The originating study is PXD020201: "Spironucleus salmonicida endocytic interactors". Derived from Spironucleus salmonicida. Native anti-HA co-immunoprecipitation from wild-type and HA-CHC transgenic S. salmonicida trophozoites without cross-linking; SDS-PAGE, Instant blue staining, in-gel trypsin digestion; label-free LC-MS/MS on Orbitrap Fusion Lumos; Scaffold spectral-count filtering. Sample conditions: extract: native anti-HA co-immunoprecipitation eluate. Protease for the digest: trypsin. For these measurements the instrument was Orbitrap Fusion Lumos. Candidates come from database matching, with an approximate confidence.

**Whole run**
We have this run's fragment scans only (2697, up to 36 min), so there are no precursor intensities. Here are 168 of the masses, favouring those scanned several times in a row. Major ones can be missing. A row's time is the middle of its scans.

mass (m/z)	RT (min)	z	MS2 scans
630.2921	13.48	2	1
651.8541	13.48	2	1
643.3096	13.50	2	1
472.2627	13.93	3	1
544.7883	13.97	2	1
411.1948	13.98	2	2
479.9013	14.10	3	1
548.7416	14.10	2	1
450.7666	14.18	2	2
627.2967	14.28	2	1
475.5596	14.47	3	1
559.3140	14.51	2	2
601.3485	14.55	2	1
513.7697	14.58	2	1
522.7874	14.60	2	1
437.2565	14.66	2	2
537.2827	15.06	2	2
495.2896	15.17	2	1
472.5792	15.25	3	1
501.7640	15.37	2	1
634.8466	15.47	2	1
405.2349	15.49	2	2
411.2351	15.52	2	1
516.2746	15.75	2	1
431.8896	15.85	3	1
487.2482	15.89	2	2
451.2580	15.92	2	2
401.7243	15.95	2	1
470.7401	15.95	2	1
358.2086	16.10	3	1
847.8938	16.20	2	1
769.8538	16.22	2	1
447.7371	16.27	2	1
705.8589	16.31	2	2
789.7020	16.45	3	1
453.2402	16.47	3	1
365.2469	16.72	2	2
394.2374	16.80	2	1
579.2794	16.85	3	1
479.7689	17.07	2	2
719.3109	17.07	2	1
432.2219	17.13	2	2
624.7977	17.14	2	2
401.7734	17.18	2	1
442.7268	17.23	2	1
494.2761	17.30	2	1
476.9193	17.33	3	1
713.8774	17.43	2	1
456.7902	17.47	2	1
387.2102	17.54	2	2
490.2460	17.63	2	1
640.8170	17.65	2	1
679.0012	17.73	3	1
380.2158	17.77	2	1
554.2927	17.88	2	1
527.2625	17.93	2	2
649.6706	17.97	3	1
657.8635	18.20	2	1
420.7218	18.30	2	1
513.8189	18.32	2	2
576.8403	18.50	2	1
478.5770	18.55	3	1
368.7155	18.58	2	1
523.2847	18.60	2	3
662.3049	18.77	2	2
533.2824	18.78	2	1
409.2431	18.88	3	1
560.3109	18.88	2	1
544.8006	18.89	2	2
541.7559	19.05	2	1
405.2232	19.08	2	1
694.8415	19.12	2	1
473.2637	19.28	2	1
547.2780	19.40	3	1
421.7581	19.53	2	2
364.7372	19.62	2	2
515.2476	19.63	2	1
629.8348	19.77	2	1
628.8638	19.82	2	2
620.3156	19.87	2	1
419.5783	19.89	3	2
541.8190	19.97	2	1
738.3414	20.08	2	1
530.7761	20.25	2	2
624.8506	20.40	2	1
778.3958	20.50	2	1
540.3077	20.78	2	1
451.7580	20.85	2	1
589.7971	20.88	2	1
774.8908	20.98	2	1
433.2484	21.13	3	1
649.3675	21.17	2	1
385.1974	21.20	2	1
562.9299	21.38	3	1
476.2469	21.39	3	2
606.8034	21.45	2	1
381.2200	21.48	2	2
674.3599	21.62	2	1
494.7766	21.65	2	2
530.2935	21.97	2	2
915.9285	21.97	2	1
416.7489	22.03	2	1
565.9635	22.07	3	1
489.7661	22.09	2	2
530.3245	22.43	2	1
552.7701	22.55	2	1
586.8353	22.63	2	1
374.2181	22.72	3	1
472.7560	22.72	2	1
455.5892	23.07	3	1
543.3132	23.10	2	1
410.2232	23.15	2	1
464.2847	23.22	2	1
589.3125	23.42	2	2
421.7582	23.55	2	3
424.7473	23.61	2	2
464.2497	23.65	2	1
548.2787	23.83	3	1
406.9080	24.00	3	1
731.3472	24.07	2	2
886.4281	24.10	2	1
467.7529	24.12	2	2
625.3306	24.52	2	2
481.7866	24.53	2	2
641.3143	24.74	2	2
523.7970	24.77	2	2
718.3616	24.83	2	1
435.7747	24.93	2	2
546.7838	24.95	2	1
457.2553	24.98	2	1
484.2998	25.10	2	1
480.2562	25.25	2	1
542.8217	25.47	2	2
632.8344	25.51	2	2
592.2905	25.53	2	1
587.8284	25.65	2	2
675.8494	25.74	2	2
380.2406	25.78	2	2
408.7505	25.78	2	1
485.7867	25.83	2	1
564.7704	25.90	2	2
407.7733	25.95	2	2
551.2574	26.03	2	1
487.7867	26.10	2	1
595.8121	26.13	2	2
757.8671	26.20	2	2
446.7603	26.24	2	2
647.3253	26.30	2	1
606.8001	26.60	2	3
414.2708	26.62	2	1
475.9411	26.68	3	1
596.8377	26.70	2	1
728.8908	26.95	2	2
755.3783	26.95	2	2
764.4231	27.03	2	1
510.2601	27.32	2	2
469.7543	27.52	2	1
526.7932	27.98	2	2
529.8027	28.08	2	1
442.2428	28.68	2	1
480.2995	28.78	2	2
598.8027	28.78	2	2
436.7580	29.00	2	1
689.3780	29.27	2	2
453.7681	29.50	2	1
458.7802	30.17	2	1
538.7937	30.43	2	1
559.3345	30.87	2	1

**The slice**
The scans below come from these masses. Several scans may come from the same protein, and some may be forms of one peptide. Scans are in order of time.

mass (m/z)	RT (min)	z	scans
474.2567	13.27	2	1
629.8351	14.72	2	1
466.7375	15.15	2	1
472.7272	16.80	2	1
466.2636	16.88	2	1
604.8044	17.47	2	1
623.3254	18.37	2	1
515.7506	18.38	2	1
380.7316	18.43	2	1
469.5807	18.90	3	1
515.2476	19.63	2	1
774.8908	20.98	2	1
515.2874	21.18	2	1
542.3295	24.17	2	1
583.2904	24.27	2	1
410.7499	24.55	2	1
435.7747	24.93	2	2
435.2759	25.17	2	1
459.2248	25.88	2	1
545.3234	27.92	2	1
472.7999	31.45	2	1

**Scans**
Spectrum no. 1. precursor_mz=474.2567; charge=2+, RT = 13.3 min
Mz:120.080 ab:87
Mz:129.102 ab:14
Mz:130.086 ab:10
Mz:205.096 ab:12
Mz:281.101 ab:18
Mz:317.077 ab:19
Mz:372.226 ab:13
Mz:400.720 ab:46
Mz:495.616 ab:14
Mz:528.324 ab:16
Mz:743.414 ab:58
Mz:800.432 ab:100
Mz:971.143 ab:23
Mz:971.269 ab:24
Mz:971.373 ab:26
Ions assigned:
372.226,y(4)
528.324,y(5)
743.414,y(7)
800.432,y(8)
400.720,y(8)^2
205.096,b(2)
129.102,y(1)-H2O
130.086,y(1)-NH3
120.080,imm(F)
Matches: {"FGSQRPGAK": "99%"}
From: Uncharacterized protein (SS50377_19143, V6LAE5)

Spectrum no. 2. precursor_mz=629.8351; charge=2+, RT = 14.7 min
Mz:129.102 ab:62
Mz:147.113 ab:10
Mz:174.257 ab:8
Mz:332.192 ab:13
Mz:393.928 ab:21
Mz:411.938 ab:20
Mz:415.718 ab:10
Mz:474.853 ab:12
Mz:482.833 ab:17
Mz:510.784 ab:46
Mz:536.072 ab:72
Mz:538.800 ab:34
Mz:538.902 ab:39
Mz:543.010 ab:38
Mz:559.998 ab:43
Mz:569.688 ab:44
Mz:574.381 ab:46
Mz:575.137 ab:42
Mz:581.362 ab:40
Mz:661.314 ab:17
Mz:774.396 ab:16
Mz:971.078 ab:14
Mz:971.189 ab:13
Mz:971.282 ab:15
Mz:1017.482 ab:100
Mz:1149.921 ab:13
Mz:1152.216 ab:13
Ions assigned:
147.113,y(1)
332.192,y(3)
661.314,y(6)
774.396,y(7)
1017.482,y(9)
129.102,y(1)-H2O
Matches: {"IKDQIEAENAK": "95%"}
From: Uncharacterized protein (SS50377_19143, V6LAE5)

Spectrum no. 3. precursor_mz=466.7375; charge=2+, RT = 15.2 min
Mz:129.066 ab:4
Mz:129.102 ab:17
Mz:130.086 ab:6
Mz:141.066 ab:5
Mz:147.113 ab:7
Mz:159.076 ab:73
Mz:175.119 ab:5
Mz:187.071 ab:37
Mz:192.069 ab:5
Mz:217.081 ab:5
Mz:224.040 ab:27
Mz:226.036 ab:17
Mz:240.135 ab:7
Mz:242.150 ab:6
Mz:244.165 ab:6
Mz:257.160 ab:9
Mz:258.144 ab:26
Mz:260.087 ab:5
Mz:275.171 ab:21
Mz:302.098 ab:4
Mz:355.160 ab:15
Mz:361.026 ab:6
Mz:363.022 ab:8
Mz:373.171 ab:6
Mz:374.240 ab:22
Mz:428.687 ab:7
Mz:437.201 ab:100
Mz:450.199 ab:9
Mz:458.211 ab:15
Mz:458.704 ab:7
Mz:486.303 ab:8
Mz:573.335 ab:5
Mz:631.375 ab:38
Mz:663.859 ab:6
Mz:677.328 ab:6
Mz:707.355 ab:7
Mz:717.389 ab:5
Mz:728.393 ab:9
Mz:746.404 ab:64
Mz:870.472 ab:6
Ions assigned:
147.113,y(1)
275.171,y(2)
374.240,y(3)
244.165,y(4)^2
631.375,y(6)
746.404,y(7)
187.071,b(2)
302.098,b(3)
129.102,y(1)-H2O
130.086,y(1)-NH3
257.160,y(2)-H2O
258.144,y(2)-NH3
728.393,y(7)-H2O
159.076,a(2)
260.087,internal-DGS
373.171,internal-DGSI
Matches: {"DADGSIVQK": "99%"}
From: DNA-directed RNA polymerase subunit (SS50377_13671, V6LNV7)

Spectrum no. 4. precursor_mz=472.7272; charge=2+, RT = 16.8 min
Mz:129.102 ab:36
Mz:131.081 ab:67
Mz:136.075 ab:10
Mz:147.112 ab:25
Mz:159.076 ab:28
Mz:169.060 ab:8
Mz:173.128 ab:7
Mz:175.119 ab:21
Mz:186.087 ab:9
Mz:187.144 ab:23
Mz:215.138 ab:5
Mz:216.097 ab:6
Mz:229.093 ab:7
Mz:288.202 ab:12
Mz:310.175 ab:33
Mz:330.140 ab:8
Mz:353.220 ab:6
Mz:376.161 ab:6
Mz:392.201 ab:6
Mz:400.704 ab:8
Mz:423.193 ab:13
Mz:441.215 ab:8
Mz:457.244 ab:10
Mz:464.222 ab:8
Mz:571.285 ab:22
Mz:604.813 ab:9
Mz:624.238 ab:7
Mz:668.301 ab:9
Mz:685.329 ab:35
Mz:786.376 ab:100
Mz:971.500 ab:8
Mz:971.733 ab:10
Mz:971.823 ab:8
Ions assigned:
147.112,y(1)
310.175,y(2)
457.244,y(3)
571.285,y(4)
685.329,y(5)
786.376,y(6)
159.076,b(2)
129.102,y(1)-H2O
668.301,y(5)-NH3
131.081,a(2)
216.097,internal-TN
229.093,internal-NN
330.140,internal-TNN
376.161,internal-NNF
136.075,imm(Y)
Matches: {"SATNNFYK": "99%"}
From: Uncharacterized protein (SS50377_16246, V6LT25)

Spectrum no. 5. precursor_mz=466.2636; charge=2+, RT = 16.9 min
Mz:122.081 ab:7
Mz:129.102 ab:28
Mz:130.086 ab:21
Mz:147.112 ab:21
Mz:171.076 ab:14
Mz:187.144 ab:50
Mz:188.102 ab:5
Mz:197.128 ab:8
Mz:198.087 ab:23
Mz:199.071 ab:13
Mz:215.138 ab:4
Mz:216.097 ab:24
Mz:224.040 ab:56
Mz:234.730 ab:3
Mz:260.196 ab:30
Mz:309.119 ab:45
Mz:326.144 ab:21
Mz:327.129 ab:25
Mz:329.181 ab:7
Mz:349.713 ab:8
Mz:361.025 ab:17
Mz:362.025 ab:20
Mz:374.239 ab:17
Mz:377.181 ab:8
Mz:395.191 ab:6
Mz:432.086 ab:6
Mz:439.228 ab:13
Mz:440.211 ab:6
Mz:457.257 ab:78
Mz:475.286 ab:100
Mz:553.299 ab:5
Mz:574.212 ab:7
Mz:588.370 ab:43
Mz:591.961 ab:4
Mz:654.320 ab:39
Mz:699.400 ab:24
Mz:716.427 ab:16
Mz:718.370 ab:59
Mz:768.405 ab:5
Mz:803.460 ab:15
Ions assigned:
147.112,y(1)
260.196,y(2)
374.239,y(3)
475.286,y(4)
588.370,y(5)
716.427,y(6)
803.460,y(7)
216.097,b(2)
129.102,y(1)-H2O
130.086,y(1)-NH3
699.400,y(6)-NH3
349.713,y(6)-H2O^2
198.087,b(2)-H2O
199.071,b(2)-NH3
326.144,b(3)-H2O
327.129,b(3)-NH3
439.228,b(4)-H2O
440.211,b(4)-NH3
654.320,b(6)-H2O
188.102,a(2)
457.257,prec-H2O^2
187.144,internal-IT-CO
197.128,internal-IT-H2O
215.138,internal-IT
329.181,internal-SQI
Matches: {"QSQITNLK": "99%"}
From: RAD50 DNA repair protein RAD50 (SS50377_13834, V6LPS4)

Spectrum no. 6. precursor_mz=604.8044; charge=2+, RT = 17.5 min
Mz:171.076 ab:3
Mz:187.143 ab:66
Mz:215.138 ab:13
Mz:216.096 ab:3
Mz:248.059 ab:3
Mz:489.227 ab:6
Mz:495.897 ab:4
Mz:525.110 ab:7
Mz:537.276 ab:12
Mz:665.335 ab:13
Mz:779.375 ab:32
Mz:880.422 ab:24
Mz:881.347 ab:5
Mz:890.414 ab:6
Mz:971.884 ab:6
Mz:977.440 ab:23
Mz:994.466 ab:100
Ions assigned:
537.276,y(4)
665.335,y(5)
779.375,y(6)
880.422,y(7)
994.466,y(8)
215.138,b(2)
977.440,y(8)-NH3
489.227,y(8)-NH3^2
187.143,a(2)
216.096,internal-NT
Matches: {"TINTNQTNFR": "99%"}
From: Uncharacterized protein (SS50377_19143, V6LAE5)

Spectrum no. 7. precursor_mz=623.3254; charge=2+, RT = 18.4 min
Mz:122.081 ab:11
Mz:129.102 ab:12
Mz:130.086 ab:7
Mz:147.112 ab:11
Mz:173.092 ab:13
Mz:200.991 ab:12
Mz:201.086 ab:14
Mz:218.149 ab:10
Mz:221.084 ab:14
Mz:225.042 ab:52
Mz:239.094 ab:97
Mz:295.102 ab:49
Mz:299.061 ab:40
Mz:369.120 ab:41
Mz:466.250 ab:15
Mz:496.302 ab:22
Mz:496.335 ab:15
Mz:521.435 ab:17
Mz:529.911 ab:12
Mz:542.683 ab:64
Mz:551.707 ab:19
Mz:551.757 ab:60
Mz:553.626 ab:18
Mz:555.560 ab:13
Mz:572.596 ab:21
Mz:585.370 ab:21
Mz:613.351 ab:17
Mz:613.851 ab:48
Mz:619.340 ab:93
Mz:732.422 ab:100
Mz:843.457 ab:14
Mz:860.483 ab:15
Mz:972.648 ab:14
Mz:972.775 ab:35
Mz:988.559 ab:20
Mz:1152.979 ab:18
Ions assigned:
147.112,y(1)
218.149,y(2)
619.340,y(6)
732.422,y(7)
860.483,y(8)
201.086,b(2)
129.102,y(1)-H2O
130.086,y(1)-NH3
843.457,y(8)-NH3
173.092,a(2)
Matches: {"EAANQISSNLAK": "99%"}
From: DNA-directed RNA polymerase subunit (SS50377_13671, V6LNV7)

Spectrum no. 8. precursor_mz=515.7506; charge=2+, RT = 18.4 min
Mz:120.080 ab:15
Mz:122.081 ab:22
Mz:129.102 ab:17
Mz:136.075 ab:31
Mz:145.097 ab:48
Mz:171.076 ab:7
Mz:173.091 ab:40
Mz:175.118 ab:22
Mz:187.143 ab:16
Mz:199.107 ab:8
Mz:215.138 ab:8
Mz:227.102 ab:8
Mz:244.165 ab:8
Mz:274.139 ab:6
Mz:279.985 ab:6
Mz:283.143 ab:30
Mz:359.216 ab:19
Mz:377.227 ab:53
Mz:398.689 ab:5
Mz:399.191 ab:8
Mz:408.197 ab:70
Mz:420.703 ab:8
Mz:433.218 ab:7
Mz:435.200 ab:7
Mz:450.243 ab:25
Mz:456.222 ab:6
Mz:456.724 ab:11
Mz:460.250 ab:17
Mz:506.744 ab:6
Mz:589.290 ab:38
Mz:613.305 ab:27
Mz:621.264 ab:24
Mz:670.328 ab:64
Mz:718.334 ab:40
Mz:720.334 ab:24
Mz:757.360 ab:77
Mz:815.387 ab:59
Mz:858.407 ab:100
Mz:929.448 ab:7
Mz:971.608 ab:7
Ions assigned:
175.118,y(1)
450.243,y(3)
613.305,y(4)
670.328,y(5)
757.360,y(6)
858.407,y(7)
929.448,y(8)
173.091,b(2)
274.139,b(3)
433.218,y(3)-NH3
420.703,y(7)-H2O^2
456.222,y(8)-H2O^2
145.097,a(2)
506.744,prec-H2O^2
120.080,imm(F)
136.075,imm(Y)
Matches: {"TATSGYFQR": "99%"}
From: DNA-directed RNA polymerase subunit (SS50377_13671, V6LNV7)
Further peaks fit a co-eluting peptide: ITPEEAVDR (2+, m/z 515.26): b(2) 215.138, y(4) 460.250, y(5) 589.290, y(6) 718.334, y(7) 815.387

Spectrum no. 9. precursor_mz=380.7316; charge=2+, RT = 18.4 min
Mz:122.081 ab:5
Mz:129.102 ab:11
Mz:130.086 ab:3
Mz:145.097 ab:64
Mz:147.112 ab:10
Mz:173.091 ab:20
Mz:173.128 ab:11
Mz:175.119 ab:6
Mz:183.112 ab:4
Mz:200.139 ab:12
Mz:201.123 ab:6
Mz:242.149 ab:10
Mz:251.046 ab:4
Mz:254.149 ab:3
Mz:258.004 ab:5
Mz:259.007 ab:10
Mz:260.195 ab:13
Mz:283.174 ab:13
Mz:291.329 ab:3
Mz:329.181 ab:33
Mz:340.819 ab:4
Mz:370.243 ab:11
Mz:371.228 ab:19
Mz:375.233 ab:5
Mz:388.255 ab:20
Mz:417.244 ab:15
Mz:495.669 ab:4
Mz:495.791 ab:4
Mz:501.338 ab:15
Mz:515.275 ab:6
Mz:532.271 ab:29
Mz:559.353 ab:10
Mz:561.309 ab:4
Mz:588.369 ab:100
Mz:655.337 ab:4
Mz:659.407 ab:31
Ions assigned:
147.112,y(1)
260.195,y(2)
388.255,y(3)
501.338,y(4)
588.369,y(5)
659.407,y(6)
173.091,b(2)
129.102,y(1)-H2O
130.086,y(1)-NH3
370.243,y(3)-H2O
371.228,y(3)-NH3
145.097,a(2)
173.128,internal-SI-CO
183.112,internal-SI-H2O
201.123,internal-SI
242.149,internal-IQ
329.181,internal-SIQ
Matches: {"TASIQLK": "98%"}
From: RAD50 DNA repair protein RAD50 (SS50377_13834, V6LPS4)

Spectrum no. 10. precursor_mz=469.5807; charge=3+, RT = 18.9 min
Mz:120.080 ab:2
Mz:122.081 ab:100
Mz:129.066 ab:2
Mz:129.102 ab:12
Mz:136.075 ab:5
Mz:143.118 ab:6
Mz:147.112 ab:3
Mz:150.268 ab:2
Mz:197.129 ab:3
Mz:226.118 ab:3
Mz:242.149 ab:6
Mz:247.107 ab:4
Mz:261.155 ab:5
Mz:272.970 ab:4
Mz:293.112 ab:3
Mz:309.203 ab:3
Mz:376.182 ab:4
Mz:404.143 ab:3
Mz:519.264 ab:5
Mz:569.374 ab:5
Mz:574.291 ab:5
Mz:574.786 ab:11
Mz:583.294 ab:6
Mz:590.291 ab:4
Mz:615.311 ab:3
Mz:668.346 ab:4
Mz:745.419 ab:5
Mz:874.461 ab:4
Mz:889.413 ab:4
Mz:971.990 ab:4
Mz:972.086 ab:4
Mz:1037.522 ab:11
Ions assigned:
147.112,y(1)
261.155,y(2)
376.182,y(3)
745.419,y(6)
874.461,y(7)
1037.522,y(8)
519.264,y(8)^2
583.294,y(9)^2
668.346,y(11)^2
129.066,b(2)
242.149,b(3)
129.102,y(1)-H2O
615.311,y(5)-NH3
574.291,y(9)-H2O^2
574.786,y(9)-NH3^2
136.075,imm(Y)
Matches: {"AGLQYELQKDNK": "99%"}
From: DNA-directed RNA polymerase subunit (SS50377_13671, V6LNV7)

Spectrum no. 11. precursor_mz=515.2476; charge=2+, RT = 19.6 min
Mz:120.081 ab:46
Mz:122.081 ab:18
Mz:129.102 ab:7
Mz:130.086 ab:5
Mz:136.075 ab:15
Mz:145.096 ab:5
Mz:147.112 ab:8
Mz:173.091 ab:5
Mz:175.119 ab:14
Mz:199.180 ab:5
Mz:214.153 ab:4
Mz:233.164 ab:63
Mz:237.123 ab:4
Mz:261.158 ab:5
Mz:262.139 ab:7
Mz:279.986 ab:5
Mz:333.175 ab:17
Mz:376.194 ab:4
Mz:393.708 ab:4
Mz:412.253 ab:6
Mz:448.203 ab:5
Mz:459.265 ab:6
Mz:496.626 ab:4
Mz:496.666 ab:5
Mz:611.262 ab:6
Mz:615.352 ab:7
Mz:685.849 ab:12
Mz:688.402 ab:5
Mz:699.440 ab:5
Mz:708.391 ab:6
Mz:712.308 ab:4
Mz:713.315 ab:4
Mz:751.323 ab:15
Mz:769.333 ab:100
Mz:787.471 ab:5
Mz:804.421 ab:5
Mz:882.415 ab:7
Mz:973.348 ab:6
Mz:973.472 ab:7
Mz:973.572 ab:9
Ions assigned:
147.112,y(1)
333.175,y(3)
448.203,y(4)
611.262,y(5)
712.308,y(6)
769.333,y(7)
882.415,y(8)
261.158,b(2)
129.102,y(1)-H2O
130.086,y(1)-NH3
751.323,y(7)-H2O
233.164,a(2)
120.081,imm(F)
136.075,imm(Y)
Matches: {"FIGTYDGEK": "99%"}
From: DNA-directed RNA polymerase subunit (SS50377_13671, V6LNV7)

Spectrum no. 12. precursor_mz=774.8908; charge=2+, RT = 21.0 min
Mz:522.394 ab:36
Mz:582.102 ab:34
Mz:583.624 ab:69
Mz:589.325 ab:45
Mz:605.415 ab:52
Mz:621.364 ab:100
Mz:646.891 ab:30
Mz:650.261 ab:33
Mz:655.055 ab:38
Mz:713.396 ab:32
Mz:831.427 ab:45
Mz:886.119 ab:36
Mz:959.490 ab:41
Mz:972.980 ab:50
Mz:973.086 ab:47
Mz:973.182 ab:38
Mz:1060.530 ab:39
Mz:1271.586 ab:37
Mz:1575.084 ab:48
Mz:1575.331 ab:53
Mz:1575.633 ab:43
Ions assigned:
589.325,y(5)
831.427,y(7)
959.490,y(8)
1060.530,y(9)
1271.586,y(11)-NH3
Matches: {"LFNNTQNQETLAR": "90%"}
From: Uncharacterized protein (SS50377_16167, V6LH53)

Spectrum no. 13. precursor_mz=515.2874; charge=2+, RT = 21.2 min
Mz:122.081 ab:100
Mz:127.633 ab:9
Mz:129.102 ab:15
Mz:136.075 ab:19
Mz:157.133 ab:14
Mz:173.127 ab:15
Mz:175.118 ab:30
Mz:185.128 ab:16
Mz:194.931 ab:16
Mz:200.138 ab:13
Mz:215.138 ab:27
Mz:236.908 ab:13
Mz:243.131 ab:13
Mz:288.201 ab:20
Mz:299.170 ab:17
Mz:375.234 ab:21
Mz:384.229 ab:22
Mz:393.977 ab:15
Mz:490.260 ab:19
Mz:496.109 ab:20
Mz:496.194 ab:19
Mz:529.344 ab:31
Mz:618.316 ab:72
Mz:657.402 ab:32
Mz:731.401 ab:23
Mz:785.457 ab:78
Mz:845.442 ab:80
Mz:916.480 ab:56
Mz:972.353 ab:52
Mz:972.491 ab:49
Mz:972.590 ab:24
Ions assigned:
175.118,y(1)
288.201,y(2)
375.234,y(3)
490.260,y(4)
618.316,y(5)
731.401,y(6)
845.442,y(7)
916.480,y(8)
185.128,b(2)
299.170,b(3)
157.133,a(2)
Matches: {"IANIQDSIR": "99%"}
From: Uncharacterized protein (SS50377_16512, V6LGX7)

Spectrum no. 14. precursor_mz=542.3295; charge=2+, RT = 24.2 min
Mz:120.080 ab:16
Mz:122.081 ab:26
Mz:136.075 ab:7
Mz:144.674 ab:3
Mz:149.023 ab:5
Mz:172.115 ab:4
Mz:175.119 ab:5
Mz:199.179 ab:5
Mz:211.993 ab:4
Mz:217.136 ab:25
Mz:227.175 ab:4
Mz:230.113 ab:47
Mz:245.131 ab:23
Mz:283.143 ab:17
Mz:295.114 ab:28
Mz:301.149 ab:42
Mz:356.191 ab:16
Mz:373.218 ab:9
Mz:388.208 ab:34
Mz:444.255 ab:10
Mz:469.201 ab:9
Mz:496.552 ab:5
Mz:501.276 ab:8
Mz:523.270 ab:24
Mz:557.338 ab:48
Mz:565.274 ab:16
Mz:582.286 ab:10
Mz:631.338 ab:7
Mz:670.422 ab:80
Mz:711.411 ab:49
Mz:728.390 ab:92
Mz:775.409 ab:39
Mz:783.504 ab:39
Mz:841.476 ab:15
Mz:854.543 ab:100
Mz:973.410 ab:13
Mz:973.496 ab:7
Ions assigned:
175.119,y(1)
373.218,y(3)
444.255,y(4)
557.338,y(5)
670.422,y(6)
783.504,y(7)
854.543,y(8)
230.113,b(2)
301.149,b(3)
356.191,y(3)-NH3
199.179,internal-II-CO
227.175,internal-II
Matches: {"TQAIILAPTR": "99%"}
From: Eukaryotic translation initiation factor 4A (SS50377_12722, V6LU48)

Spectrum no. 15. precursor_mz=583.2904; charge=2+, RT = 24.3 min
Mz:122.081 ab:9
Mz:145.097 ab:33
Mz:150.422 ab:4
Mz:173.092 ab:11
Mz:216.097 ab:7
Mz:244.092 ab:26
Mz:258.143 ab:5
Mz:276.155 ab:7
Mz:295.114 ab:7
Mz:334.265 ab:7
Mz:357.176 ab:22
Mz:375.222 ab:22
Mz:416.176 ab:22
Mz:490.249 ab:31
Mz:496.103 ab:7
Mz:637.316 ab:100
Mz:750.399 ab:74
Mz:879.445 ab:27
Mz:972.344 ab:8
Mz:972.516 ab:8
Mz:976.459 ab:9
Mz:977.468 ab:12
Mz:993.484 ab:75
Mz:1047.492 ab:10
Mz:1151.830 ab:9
Ions assigned:
276.155,y(2)
375.222,y(3)
490.249,y(4)
637.316,y(5)
750.399,y(6)
879.445,y(7)
993.484,y(8)
173.092,b(2)
416.176,b(4)
258.143,y(2)-H2O
976.459,y(8)-NH3
1047.492,y(9)-NH3
145.097,a(2)
216.097,internal-NE-CO
244.092,internal-NE
357.176,internal-NEI
Matches: {"TANEIFDVEK": "99%"}
From: RAD50 DNA repair protein RAD50 (SS50377_13834, V6LPS4)

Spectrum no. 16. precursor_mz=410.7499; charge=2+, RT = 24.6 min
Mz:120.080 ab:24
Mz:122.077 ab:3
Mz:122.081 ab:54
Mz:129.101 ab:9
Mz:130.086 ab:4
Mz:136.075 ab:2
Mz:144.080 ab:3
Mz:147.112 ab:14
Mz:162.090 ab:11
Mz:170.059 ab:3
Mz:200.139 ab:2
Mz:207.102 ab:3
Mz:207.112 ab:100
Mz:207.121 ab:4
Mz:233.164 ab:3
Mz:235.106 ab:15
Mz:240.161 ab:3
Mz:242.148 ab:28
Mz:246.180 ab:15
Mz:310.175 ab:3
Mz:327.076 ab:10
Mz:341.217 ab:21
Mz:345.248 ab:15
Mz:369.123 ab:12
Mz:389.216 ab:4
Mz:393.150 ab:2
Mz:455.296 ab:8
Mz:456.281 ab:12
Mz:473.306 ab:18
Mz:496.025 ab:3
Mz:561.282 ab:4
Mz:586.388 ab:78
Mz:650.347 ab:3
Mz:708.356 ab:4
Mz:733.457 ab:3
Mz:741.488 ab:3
Ions assigned:
147.112,y(1)
246.180,y(2)
345.248,y(3)
473.306,y(4)
586.388,y(5)
733.457,y(6)
235.106,b(2)
129.101,y(1)-H2O
130.086,y(1)-NH3
455.296,y(4)-H2O
456.281,y(4)-NH3
207.112,a(2)
242.148,internal-IQ
341.217,internal-IQV
389.216,internal-FIQ
120.080,imm(F)
Matches: {"SFIQVVK": "99%"}
From: Uncharacterized protein (SS50377_16246, V6LT25)

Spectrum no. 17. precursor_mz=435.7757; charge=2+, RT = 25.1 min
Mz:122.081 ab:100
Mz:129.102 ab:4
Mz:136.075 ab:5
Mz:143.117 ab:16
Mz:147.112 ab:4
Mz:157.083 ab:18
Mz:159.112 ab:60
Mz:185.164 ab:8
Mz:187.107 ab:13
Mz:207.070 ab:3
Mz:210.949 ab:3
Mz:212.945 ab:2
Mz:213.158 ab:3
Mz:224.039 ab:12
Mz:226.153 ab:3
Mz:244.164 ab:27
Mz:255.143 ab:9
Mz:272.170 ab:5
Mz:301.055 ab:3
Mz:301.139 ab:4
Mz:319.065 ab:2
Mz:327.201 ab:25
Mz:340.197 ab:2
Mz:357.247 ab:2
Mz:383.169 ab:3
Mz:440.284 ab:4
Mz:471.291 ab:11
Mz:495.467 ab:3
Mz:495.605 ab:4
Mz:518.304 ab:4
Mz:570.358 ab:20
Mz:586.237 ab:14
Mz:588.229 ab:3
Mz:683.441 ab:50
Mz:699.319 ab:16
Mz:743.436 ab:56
Ions assigned:
147.112,y(1)
244.164,y(2)
357.247,y(3)
471.291,y(4)
570.358,y(5)
683.441,y(6)
187.107,b(2)
129.102,y(1)-H2O
226.153,y(2)-H2O
159.112,a(2)
327.201,internal-LVN
440.284,internal-LVNL
Matches: {"SVLVNLPK as its M+1 isotope": "99%"}
From: RAD50 DNA repair protein RAD50 (SS50377_13834, V6LPS4)

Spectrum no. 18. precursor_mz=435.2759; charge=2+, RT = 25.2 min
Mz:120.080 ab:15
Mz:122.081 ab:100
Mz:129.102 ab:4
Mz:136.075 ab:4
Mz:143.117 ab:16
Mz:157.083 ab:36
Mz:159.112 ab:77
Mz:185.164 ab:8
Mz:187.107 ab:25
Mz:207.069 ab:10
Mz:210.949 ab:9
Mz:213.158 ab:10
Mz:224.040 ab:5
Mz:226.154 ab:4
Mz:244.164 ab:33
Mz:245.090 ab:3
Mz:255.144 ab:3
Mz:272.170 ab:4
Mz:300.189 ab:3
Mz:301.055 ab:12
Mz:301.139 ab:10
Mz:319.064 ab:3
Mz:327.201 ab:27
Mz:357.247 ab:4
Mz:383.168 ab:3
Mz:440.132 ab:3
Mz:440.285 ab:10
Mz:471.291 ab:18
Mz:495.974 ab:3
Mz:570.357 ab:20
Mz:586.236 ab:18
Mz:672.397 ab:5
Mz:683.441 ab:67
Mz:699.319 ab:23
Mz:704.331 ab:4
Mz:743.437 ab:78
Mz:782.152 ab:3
Ions assigned:
244.164,y(2)
357.247,y(3)
471.291,y(4)
570.357,y(5)
683.441,y(6)
187.107,b(2)
300.189,b(3)
129.102,y(1)-H2O
226.154,y(2)-H2O
159.112,a(2)
327.201,internal-LVN
440.285,internal-LVNL
Matches: {"SVLVNLPK": "99%"}
From: RAD50 DNA repair protein RAD50 (SS50377_13834, V6LPS4)

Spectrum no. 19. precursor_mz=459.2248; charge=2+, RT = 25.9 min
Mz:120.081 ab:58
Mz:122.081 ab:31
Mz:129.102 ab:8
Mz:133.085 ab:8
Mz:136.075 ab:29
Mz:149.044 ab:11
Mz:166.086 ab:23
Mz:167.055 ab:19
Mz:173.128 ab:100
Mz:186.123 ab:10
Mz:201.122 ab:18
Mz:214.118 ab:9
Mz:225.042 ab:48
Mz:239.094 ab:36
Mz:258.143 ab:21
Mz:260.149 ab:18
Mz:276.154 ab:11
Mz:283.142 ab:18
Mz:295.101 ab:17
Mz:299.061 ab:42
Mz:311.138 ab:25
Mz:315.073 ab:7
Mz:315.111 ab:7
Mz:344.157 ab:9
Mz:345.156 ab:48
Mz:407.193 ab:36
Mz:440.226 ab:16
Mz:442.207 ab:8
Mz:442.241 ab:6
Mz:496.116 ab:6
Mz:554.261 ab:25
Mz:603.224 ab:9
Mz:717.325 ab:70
Ions assigned:
276.154,y(2)
407.193,y(3)
554.261,y(4)
717.325,y(5)
201.122,b(2)
129.102,y(1)-H2O
258.143,y(2)-H2O
173.128,a(2)
283.142,internal-YF-CO
311.138,internal-YF
120.081,imm(F)
136.075,imm(Y)
Matches: {"SLYFMEK": "98%"}
From: Uncharacterized protein (SS50377_16246, V6LT25)

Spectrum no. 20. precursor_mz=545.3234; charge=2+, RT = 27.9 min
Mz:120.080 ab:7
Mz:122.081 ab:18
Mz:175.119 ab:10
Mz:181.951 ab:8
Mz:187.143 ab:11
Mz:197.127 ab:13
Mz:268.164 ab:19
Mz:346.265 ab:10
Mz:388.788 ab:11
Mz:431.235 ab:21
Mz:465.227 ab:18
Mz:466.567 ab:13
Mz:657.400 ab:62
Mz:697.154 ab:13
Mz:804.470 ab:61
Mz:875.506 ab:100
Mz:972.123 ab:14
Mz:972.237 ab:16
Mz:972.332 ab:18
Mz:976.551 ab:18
Ions assigned:
175.119,y(1)
431.235,y(3)
657.400,y(5)
804.470,y(6)
875.506,y(7)
976.551,y(8)
197.127,b(2)-H2O
268.164,b(3)-H2O
187.143,a(2)
120.080,imm(F)
Matches: {"LTAFILQQR": "99%"}
From: DNA-directed RNA polymerase subunit (SS50377_13671, V6LNV7)

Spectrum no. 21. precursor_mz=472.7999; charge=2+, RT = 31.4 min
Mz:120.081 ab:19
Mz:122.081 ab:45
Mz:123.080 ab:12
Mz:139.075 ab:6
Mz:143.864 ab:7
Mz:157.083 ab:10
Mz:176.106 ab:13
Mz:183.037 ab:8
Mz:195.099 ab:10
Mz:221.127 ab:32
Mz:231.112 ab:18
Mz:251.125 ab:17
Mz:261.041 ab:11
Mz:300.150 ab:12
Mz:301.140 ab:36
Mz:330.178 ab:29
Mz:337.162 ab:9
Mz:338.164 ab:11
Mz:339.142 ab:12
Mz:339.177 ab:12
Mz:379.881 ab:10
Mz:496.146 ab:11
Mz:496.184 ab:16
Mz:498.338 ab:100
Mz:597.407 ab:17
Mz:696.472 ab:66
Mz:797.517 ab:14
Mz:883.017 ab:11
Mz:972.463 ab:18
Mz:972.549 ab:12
Ions assigned:
498.338,y(4)
597.407,y(5)
696.472,y(6)
797.517,y(7)
231.112,b(2)-H2O
330.178,b(3)-H2O
221.127,a(2)
120.081,imm(F)
Matches: {"FTVVPILR": "99%"}
From: uracil phosphoribosyltransferase (SS50377_11036, V6LVY1)

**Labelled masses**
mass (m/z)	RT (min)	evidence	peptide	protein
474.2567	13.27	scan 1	FGSQRPGAK	Uncharacterized protein (V6LAE5)
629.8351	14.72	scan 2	IKDQIEAENAK	Uncharacterized protein (V6LAE5)
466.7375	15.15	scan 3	DADGSIVQK	DNA-directed RNA polymerase subunit (V6LNV7)
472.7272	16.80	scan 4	SATNNFYK	Uncharacterized protein (V6LT25)
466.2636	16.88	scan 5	QSQITNLK	RAD50 DNA repair protein RAD50 (V6LPS4)
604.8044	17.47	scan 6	TINTNQTNFR	Uncharacterized protein (V6LAE5)
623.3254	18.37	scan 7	EAANQISSNLAK	DNA-directed RNA polymerase subunit (V6LNV7)
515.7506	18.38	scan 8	TATSGYFQR	DNA-directed RNA polymerase subunit (V6LNV7)
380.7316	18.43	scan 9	TASIQLK	RAD50 DNA repair protein RAD50 (V6LPS4)
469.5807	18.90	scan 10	AGLQYELQKDNK	DNA-directed RNA polymerase subunit (V6LNV7)
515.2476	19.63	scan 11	FIGTYDGEK	DNA-directed RNA polymerase subunit (V6LNV7)
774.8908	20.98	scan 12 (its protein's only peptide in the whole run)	LFNNTQNQETLAR	Uncharacterized protein (V6LH53) (rests on one peptide)
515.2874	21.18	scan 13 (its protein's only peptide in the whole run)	IANIQDSIR	Uncharacterized protein (V6LGX7) (rests on one peptide)
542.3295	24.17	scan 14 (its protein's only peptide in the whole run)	TQAIILAPTR	Eukaryotic translation initiation factor 4A (V6LU48) (rests on one peptide)
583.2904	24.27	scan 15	TANEIFDVEK	RAD50 DNA repair protein RAD50 (V6LPS4)
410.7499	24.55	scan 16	SFIQVVK	Uncharacterized protein (V6LT25)
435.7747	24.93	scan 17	SVLVNLPK as its M+1 isotope	RAD50 DNA repair protein RAD50 (V6LPS4)
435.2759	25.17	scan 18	SVLVNLPK	RAD50 DNA repair protein RAD50 (V6LPS4)
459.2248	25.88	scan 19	SLYFMEK	Uncharacterized protein (V6LT25)
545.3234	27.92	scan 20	LTAFILQQR	DNA-directed RNA polymerase subunit (V6LNV7)
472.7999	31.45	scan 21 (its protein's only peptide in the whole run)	FTVVPILR	uracil phosphoribosyltransferase (V6LVY1) (rests on one peptide)

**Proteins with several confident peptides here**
- Scans 1, 2 and 6: 3 peptides of Uncharacterized protein (SS50377_19143, V6LAE5). These scans cover residues 678-688, 1046-1055 and 1065-1073 of its 1077 residues.
- Scans 3, 7, 8, 10, 11 and 20: 6 peptides of DNA-directed RNA polymerase subunit (SS50377_13671, V6LNV7). These scans cover residues 285-296, 619-627, 774-782, 832-843, 970-978 and 997-1005 of its 1622 residues.
- Scans 4, 16 and 19: 3 peptides of Uncharacterized protein (SS50377_16246, V6LT25). These scans cover residues 808-822 and 914-920 of its 932 residues.
- Scans 5, 9, 15, 17 and 18: 4 peptides of RAD50 DNA repair protein RAD50 (SS50377_13834, V6LPS4). These scans cover residues 130-139, 771-778, 833-840 and 960-966 of its 1127 residues.